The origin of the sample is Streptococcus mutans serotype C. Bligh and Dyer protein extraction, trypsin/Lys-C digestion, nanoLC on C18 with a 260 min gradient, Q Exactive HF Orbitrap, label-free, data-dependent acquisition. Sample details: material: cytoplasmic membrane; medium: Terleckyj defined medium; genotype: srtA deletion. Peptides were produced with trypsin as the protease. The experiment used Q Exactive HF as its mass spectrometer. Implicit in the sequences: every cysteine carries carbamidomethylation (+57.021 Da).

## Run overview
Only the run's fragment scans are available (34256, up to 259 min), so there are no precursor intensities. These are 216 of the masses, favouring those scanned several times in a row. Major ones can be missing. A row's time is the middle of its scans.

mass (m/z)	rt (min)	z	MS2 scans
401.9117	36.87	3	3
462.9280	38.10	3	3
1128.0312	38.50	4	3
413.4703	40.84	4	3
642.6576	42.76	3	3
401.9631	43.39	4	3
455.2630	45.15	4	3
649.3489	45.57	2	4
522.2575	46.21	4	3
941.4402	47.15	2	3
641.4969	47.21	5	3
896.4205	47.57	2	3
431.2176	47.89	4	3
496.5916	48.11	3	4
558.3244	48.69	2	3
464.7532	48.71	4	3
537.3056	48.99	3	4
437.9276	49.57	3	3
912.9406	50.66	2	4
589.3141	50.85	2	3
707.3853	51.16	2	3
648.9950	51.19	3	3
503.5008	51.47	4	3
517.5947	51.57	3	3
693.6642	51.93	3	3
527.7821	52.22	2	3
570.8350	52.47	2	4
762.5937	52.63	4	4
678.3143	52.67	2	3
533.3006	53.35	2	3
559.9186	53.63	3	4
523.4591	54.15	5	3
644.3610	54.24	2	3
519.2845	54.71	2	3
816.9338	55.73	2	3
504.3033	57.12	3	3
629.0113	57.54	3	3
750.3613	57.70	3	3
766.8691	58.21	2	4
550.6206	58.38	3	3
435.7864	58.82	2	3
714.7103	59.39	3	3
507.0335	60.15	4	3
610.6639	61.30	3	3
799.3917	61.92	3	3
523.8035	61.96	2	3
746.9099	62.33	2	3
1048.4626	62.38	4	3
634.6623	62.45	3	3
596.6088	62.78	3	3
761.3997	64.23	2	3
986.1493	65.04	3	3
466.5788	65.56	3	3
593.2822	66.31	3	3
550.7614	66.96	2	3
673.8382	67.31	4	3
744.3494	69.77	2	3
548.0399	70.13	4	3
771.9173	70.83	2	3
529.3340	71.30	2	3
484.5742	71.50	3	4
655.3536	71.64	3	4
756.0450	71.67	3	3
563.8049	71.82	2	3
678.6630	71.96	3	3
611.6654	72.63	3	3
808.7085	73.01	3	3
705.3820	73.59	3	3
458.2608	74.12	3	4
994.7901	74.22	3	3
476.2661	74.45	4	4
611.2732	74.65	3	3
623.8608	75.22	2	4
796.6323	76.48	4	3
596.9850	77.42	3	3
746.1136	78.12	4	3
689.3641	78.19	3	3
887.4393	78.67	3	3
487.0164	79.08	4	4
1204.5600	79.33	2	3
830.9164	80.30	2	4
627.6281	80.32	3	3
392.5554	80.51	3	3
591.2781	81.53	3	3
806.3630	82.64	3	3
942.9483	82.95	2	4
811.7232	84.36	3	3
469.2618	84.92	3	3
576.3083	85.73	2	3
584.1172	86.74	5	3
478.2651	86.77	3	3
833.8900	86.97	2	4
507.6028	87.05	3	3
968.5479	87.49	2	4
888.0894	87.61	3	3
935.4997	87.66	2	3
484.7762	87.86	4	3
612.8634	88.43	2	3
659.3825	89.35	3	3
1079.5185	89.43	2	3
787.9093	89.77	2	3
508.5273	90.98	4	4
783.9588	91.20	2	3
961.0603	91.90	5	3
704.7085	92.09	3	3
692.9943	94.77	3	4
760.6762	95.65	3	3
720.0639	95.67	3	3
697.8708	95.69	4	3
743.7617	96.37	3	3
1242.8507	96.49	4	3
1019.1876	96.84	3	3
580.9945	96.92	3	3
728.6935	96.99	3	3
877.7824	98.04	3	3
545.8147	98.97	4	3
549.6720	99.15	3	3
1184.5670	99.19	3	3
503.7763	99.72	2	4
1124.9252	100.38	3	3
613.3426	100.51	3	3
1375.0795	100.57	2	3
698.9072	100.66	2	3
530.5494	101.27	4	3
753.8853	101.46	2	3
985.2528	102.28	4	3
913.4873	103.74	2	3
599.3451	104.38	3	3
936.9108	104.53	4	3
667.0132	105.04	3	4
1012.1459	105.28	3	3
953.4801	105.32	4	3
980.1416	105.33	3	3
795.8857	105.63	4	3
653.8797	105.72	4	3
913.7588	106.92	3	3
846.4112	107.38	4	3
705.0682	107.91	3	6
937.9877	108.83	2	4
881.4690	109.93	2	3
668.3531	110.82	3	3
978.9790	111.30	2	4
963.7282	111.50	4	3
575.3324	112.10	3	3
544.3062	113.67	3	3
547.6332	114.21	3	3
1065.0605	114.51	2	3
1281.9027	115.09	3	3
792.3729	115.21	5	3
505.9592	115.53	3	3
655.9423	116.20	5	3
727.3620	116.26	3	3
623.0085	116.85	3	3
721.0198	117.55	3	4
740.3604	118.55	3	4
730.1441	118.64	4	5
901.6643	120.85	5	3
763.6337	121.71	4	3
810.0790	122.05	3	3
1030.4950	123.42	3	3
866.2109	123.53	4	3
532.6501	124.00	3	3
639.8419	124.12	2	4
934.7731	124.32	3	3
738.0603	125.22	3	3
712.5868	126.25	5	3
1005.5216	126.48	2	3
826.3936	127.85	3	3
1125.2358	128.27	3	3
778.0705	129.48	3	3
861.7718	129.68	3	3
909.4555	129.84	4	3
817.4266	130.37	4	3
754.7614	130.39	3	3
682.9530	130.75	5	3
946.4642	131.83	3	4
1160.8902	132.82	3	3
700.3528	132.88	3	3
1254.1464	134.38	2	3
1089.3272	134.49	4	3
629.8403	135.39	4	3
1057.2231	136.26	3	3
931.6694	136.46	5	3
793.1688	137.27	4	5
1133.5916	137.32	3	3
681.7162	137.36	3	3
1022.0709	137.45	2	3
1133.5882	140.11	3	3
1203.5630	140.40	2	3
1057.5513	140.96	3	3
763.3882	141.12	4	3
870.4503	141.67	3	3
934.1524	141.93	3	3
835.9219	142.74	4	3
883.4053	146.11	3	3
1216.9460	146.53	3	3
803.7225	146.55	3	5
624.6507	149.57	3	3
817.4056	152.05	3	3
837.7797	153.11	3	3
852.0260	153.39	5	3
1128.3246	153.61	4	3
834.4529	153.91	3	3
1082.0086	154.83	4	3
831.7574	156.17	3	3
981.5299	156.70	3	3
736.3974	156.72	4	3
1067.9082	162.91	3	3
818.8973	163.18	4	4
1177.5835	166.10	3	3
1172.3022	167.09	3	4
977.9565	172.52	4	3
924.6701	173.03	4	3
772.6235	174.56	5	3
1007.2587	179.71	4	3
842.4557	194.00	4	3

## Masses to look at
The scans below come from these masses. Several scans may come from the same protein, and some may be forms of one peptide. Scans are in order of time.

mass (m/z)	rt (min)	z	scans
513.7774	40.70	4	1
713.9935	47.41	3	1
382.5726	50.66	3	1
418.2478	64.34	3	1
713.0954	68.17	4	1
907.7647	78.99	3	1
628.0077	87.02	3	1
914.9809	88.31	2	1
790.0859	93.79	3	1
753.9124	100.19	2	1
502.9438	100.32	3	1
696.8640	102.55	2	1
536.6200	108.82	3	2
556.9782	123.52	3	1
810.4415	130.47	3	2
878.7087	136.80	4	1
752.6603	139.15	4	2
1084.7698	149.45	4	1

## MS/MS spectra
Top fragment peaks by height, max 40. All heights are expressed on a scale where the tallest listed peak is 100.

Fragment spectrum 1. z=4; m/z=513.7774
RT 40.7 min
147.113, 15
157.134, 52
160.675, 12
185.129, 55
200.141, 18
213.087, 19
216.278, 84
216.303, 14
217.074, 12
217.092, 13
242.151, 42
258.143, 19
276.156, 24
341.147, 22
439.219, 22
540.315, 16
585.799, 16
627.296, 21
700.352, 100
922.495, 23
Fragment annotation: 147.113: y1 +K; 276.156: y2 +E; 439.219: y3 +Y; 922.495: y7; 700.352: y11++; 185.129: b2 +LA; 540.315: b5 +LQN; 258.143: y2-H2O; 585.799: y9-NH3++; 157.134: a2; 213.087: PD internal; 242.151: LQ internal; 341.147: PDQ internal
Peptide: LALQNLPDQHKQNLYEK
Confidence in the match: 90%

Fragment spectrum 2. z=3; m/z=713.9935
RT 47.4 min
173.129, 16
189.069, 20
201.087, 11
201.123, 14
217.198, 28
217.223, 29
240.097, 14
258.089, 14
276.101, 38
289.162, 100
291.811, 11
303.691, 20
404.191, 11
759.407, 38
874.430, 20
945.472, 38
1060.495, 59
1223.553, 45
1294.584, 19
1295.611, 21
Fragment annotation: 289.162: y2 +NR; 404.191: y3 +D; 759.407: y6 +NLK; 874.430: y7 +D; 945.472: y8 +A; 1060.495: y9 +D; 1223.553: y10 +Y; 1294.584: y11 +A; 189.069: b2 +MG; 276.101: b3 +S; 258.089: b3-H2O; 173.129: SL-CO internal; 201.087: EA internal; 201.123: SL internal
Peptide: MGSLEAEQAYDADNLKDNR
Confidence in the match: 99%

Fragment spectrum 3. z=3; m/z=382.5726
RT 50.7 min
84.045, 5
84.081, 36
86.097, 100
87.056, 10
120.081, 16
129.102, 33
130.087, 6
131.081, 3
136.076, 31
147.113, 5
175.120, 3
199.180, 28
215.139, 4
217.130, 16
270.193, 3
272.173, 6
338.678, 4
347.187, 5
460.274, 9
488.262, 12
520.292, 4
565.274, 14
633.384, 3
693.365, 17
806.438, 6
Fragment annotation: 175.120: y1 +R; 565.274: y4 +ENF; 693.365: y5 +K; 347.187: y5++; 806.438: y6 +L; 460.274: y7++ +L; 338.678: y5-NH3++; 199.180: a2; 84.045: imm. E-H2O; 84.081: imm. K-NH3; 86.097: imm. L/I; 87.056: imm. N; 120.081: imm. F
Peptide: LILLKENFR
Confidence in the match: 99%

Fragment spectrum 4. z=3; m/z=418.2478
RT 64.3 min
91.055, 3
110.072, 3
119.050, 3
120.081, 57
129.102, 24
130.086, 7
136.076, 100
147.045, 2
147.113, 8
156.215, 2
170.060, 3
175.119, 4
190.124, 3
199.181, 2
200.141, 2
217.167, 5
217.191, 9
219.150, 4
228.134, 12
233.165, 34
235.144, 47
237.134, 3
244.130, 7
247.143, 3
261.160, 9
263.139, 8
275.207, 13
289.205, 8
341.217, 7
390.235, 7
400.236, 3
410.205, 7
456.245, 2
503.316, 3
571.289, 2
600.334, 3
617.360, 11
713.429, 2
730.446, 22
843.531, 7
Fragment annotation: 147.113: y1 +K; 275.207: y2 +K; 390.235: y3 +D; 503.316: y4 +I; 617.360: y5 +N; 730.446: y6 +L; 843.531: y7 +I; 263.139: b2 +YV; 410.205: b3 +F; 129.102: y1-H2O; 130.086: y1-NH3; 600.334: y5-NH3; 235.144: a2; 200.141: LN-CO internal; 219.150: VF-CO internal; 228.134: LN internal; 233.165: FI-CO internal; 244.130: DK internal; 247.143: VF internal; 261.160: FI internal; 341.217: ILN internal; 456.245: LNID internal; 120.081: imm. F; 136.076: imm. Y
Peptide: YVFILNIDKK
Confidence in the match: 99%

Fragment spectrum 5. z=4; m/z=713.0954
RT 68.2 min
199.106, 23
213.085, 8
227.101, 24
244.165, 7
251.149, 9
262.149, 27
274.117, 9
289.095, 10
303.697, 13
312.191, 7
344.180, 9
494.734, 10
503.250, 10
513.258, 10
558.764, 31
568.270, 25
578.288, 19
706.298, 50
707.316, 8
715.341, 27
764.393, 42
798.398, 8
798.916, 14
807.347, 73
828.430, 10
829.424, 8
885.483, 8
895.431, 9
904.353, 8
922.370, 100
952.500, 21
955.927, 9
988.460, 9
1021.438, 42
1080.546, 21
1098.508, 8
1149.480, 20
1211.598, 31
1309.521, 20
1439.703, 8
Fragment annotation: 244.165: y2 +PK; 952.500: y8; 1080.546: y9 +Q; 1211.598: y10 +M; 1439.703: y12 +EV; 798.398: y14++ +GV; 568.270: b4; 764.393: b6 +PV; 895.431: b7 +M
Peptide: KFYEPVMETEGVEVMQTSYQTKPK
Confidence in the match: 90%

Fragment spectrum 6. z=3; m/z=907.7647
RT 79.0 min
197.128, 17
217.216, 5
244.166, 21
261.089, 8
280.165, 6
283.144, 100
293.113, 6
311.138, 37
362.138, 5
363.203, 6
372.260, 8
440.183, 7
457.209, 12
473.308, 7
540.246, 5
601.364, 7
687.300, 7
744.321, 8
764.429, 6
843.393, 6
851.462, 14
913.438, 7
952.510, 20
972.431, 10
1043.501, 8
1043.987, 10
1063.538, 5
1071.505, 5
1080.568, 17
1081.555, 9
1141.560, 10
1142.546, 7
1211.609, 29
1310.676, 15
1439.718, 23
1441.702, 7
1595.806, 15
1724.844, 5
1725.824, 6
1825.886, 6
Relative to scan 5, this peptide measures about 128.08 Da lighter. Shared peaks include that scan's y2, y8, y9, y10 and y12. Moved by the same mass: that scan's b4 to 440.183 (b3 here).
Fragment annotation: 244.166: y2 +PK; 372.260: y3 +K; 473.308: y4 +T; 601.364: y5 +Q; 764.429: y6 +Y; 851.462: y7 +S; 952.510: y8 +T; 1080.568: y9 +Q; 1211.609: y10 +M; 1310.676: y11 +V; 1439.718: y12 +E; 1595.806: y14 +GV; 1724.844: y15 +E; 1825.886: y16 +T; 1043.501: y18++ +ME; 1141.560: y20++ +PV; 311.138: b2 +FY; 440.183: b3 +E; 1063.538: y9-NH3; 283.144: a2; 197.128: PV internal; 261.089: ME internal; 293.113: YE internal; 362.138: MET internal; 457.209: EPVM internal; 687.300: PVMETE internal
Peptide: FYEPVMETEGVEVMQTSYQTKPK
Confidence in the match: 99%

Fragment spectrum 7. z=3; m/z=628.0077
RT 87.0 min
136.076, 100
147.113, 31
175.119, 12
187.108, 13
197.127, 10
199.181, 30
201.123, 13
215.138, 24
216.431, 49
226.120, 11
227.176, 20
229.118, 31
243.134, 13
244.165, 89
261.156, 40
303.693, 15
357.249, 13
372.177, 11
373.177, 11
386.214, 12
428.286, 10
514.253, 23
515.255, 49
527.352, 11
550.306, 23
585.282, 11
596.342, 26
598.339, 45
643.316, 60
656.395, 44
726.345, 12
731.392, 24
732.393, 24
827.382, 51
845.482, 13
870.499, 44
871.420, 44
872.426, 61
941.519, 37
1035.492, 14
Fragment annotation: 147.113: y1 +K; 244.165: y2 +P; 357.249: y3 +L; 428.286: y4 +A; 527.352: y5 +V; 656.395: y6 +E; 870.499: y8 +DV; 941.519: y9 +A; 227.176: b2 +IL; 827.382: b7; 199.181: a2
Peptide: ILENQNDLADVEVALPK via the M+1 peak
Confidence in the match: 99%

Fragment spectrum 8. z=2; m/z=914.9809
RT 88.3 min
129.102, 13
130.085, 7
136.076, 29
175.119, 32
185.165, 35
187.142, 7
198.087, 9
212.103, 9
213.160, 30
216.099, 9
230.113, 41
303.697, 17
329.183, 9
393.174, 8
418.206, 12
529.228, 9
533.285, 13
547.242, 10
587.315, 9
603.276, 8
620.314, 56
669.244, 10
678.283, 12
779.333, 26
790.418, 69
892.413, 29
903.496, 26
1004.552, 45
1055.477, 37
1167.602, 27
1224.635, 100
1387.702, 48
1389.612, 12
Fragment annotation: 175.119: y1 +R; 533.285: y4 +PNF; 620.314: y5 +S; 790.418: y7 +GI; 903.496: y8 +L; 1004.552: y9 +T; 1167.602: y10 +Y; 1224.635: y11 +G; 1387.702: y12 +Y; 213.160: b2 +LV; 587.315: b5-H2O; 185.165: a2; 212.103: PN internal; 230.113: TQ internal; 329.183: VTQ internal; 393.174: TQY internal; 136.076: imm. Y
Peptide: LVTQYGYTLGISPNFR
Confidence in the match: 99%

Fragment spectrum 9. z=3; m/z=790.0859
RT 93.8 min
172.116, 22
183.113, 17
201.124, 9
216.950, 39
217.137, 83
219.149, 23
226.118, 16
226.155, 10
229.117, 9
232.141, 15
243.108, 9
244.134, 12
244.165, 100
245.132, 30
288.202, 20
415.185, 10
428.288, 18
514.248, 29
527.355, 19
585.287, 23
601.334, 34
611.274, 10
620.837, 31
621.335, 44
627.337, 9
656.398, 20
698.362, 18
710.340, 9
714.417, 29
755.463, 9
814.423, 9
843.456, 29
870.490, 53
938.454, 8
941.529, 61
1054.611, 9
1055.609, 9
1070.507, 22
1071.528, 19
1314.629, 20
Fragment annotation: 244.165: y2 +PK; 428.288: y4 +AL; 527.355: y5 +V; 656.398: y6 +E; 755.463: y7 +V; 870.490: y8 +D; 941.529: y9 +A; 1054.611: y10 +L; 245.132: b2 +MI; 601.334: b5 +DKI; 714.417: b6 +L; 843.456: b7 +E; 1314.629: b11; 226.155: y2-H2O; 217.137: a2; 201.124: ID-CO internal; 229.117: ID internal; 243.108: NQ internal; 1055.609: y10 isotope
Peptide: MIDKILENQNDLADVEVALPK
Confidence in the match: 99%

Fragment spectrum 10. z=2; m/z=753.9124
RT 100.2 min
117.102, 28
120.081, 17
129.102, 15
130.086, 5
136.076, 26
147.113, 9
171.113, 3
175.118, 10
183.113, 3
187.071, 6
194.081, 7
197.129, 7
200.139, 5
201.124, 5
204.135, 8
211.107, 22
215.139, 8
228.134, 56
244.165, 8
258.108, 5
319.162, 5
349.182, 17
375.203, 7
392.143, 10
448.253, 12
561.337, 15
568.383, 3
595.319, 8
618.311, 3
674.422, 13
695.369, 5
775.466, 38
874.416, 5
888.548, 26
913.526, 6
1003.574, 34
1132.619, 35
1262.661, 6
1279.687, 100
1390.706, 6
Fragment annotation: 175.118: y1 +R; 349.182: y3 +SS; 448.253: y4 +V; 561.337: y5 +L; 674.422: y6 +L; 775.466: y7 +T; 888.548: y8 +I; 1003.574: y9 +D; 1132.619: y10 +E; 1279.687: y11 +F; 228.134: b2 +VQ; 375.203: b3 +F; 1262.661: y11-NH3; 1390.706: y12-NH3; 695.369: y12-H2O++; 211.107: b2-NH3; 200.139: a2; 197.129: IT-H2O internal; 215.139: IT internal; 392.143: FED internal; 120.081: imm. F
Peptide: VQFEDITLLVSSR
Confidence in the match: 99%

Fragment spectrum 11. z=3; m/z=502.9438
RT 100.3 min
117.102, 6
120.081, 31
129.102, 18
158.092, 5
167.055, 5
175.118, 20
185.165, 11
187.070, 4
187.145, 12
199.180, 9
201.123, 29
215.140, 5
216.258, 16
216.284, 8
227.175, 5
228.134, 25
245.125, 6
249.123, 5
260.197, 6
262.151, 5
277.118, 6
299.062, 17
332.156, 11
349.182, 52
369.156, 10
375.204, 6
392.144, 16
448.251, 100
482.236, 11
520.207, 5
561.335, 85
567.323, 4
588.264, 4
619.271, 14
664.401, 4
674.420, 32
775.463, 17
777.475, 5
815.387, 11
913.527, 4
Same neutral mass as scan 10, at another charge and at about the same time. Recurring here: that scan's b2, b3, y1, y3, y4, y5, y6 and y7.
Fragment annotation: 175.118: y1 +R; 262.151: y2 +S; 349.182: y3 +S; 448.251: y4 +V; 561.335: y5 +L; 674.420: y6 +L; 775.463: y7 +T; 228.134: b2 +VQ; 375.204: b3 +F; 619.271: b5 +ED; 158.092: y1-NH3; 245.125: y2-NH3; 332.156: y3-NH3; 815.387: b7-H2O; 187.145: IT-CO internal; 199.180: LL-CO internal; 215.140: IT internal; 227.175: LL internal; 249.123: FE-CO internal; 277.118: FE internal; 392.144: FED internal; 120.081: imm. F
Peptide: VQFEDITLLVSSR
Confidence in the match: 99%

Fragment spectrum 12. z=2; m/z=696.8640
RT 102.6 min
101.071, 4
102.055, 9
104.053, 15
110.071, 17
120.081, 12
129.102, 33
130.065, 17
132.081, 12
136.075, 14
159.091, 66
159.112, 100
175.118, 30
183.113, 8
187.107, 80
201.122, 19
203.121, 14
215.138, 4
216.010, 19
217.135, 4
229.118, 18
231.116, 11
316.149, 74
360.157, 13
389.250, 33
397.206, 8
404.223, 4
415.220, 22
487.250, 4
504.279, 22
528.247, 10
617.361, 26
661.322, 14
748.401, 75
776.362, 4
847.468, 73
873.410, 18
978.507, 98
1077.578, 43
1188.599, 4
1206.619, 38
Fragment annotation: 175.118: y1 +R; 389.250: y3 +TL; 504.279: y4 +D; 617.361: y5 +L; 748.401: y6 +M; 847.468: y7 +V; 978.507: y8 +M; 1077.578: y9 +V; 1206.619: y10 +E; 187.107: b2 +SV; 316.149: b3 +E; 415.220: b4 +V; 776.362: b7 +MVM; 487.250: y4-NH3; 1188.599: y10-H2O; 397.206: b4-H2O; 528.247: b5-H2O; 159.112: a2; 201.122: VE-CO internal; 203.121: VM-CO internal; 215.138: TL internal; 229.118: VE internal; 231.116: VM internal; 360.157: EVM internal; 102.055: imm. E; 104.053: imm. M
Peptide: SVEVMVMLDTLR
Confidence in the match: 99%

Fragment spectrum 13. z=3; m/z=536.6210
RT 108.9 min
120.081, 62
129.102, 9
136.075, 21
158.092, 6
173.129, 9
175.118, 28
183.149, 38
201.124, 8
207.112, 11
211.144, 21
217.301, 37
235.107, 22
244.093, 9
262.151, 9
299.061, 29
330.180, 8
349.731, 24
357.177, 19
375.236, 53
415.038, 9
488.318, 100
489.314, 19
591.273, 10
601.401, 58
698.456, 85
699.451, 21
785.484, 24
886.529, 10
Fragment annotation: 175.118: y1 +R; 262.151: y2 +S; 375.236: y3 +L; 488.318: y4 +I; 601.401: y5 +L; 698.456: y6 +P; 349.731: y6++; 785.484: y7 +S; 886.529: y8 +T; 235.107: b2 +FS; 591.273: b5 +IQD; 158.092: y1-NH3; 330.180: b3-H2O; 207.112: a2; 173.129: SI-CO internal; 183.149: PL-CO internal; 201.124: SI internal; 211.144: PL internal; 244.093: QD internal; 357.177: IQD internal; 120.081: imm. F
Peptide: FSIQDMTSPLILSR
Confidence in the match: 99%

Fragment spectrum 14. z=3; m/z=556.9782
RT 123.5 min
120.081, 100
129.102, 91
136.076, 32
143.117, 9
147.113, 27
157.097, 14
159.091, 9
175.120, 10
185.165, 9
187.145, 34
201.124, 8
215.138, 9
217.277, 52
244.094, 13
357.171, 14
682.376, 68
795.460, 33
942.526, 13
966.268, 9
Fragment annotation: 147.113: y1 +K; 682.376: y6; 795.460: y7 +I; 942.526: y8 +F; 157.097: b2 +GV; 129.102: a2; 187.145: TI-CO internal; 201.124: VT internal; 215.138: TI internal; 244.094: DQ internal; 120.081: imm. F
Peptide: GVTIDQLFISTFTVK
Confidence in the match: 90%

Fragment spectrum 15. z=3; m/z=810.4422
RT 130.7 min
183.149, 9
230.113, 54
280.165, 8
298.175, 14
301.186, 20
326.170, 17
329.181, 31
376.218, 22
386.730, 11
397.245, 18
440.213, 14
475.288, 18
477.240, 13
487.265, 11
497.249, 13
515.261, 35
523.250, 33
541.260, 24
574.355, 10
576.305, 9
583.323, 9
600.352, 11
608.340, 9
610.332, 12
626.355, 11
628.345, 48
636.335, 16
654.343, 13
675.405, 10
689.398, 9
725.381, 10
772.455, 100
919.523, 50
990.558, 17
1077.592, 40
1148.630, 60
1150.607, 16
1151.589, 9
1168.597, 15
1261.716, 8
Fragment annotation: none made
Peptide: unknown

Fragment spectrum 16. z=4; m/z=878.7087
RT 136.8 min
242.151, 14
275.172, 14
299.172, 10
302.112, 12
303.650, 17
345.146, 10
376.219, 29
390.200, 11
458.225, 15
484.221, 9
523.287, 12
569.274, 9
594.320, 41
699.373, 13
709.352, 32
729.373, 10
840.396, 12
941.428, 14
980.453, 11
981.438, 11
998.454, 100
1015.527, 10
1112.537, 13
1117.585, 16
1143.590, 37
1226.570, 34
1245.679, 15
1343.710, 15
Fragment annotation: 275.172: y2 +QK; 376.219: y3 +T; 523.287: y4 +F; 594.320: y5 +A; 709.352: y6 +D; 840.396: y7 +M; 941.428: y8 +T; 998.454: y9 +G; 1226.570: y11 +DI; 729.373: b7; 1245.679: b11; 980.453: y9-H2O; 981.438: y9-NH3; 242.151: QL internal; 299.172: GLQ internal; 458.225: LSEQ internal
Peptide: LTNDTALKQFLSEQLLGLQTADIGTMDAFTQK
Confidence in the match: 90%

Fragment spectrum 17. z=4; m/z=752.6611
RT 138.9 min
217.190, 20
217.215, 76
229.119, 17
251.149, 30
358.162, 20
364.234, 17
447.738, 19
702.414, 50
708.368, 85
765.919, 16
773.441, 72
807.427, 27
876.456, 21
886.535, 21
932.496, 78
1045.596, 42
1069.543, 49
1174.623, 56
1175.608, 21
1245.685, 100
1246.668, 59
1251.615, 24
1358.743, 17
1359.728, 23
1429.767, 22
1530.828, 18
Fragment annotation: 932.496: y8; 1045.596: y9 +L; 1174.623: y10 +E; 1245.685: y11 +A; 1358.743: y12 +L; 1429.767: y13 +A; 1530.828: y14 +T; 765.919: y14++; 251.149: b2 +LH; 364.234: b3 +L; 708.368: b6 +SEQ; 807.427: b7 +V; 447.738: b8++ +S; 1251.615: b11 +LED; 876.456: b8-H2O; 229.119: DI internal
Peptide: LHLSEQVSLEDILTALAELSVEENVKK
Confidence in the match: 99%

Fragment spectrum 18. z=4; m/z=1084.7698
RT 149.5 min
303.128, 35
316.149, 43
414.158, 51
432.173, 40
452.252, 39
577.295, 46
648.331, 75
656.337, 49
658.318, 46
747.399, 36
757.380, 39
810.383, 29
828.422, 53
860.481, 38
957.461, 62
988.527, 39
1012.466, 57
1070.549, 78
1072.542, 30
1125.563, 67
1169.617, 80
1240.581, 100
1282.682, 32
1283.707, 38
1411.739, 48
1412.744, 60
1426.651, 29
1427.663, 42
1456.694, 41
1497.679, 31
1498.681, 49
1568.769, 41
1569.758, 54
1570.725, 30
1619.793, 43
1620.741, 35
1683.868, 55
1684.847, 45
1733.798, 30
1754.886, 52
Fragment annotation: 577.295: y6; 648.331: y7 +A; 747.399: y8 +V; 860.481: y9 +L; 988.527: y10 +Q; 1456.694: y14; 1619.793: y15 +Y; 810.383: y15++; 303.128: b3 +SQS; 432.173: b4 +E; 414.158: b4-H2O; 316.149: SEV internal
Peptide: SQSEVLDATNSVFTHLMDETVGEILYDDTHQLVAGSSAQK
Confidence in the match: 60%
Likely also present: VSAERDPEQIDWAADGVEIVLEATGFFASK (3+, m/z 1084.20): 452.252: y4; 656.337: y6; 658.318: b6; 828.422: y8; 957.461: y9; 1012.466: b9; 1070.549: y10; 1169.617: y11; 1240.581: b11; 1411.739: y13; 1426.651: b12

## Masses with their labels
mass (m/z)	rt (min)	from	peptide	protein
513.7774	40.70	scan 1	LALQNLPDQHKQNLYEK	addA
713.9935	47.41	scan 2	MGSLEAEQAYDADNLKDNR	addA
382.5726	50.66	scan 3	LILLKENFR	addA
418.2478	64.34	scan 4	YVFILNIDKK	addA
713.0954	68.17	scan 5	KFYEPVMETEGVEVMQTSYQTKPK	addA
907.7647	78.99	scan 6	FYEPVMETEGVEVMQTSYQTKPK	addA
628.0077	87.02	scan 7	ILENQNDLADVEVALPK via the M+1 peak	addA
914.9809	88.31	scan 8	LVTQYGYTLGISPNFR	addA
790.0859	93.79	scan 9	MIDKILENQNDLADVEVALPK	addA
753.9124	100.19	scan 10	VQFEDITLLVSSR	addA
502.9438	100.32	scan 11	VQFEDITLLVSSR	addA
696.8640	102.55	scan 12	SVEVMVMLDTLR	addA
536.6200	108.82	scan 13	FSIQDMTSPLILSR	addA
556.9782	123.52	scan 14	GVTIDQLFISTFTVK	addA
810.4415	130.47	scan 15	not assigned	-
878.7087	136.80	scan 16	LTNDTALKQFLSEQLLGLQTADIGTMDAFTQK	addA
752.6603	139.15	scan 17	LHLSEQVSLEDILTALAELSVEENVKK	addA
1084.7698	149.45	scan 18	SQSEVLDATNSVFTHLMDETVGEILYDDTHQLVAGSSAQK (uncertain)	a variant or close relative of addA, if the peptide is right

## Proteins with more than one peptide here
- Scans 1, 2, 3, 4, 5, 6, 7, 8, 9, 10, 11, 12, 13, 14, 16 and 17: 15 peptides of ATP-dependent helicase/nuclease subunit A (addA, Q8DT76). These scans cover residues 68-82, 101-148, 472-480, 573-585, 614-625, 655-671, 767-787, 805-828, 959-977, 1016-1039 and 1067-1093 of its 1212 residues. Scan 18 may belong here too.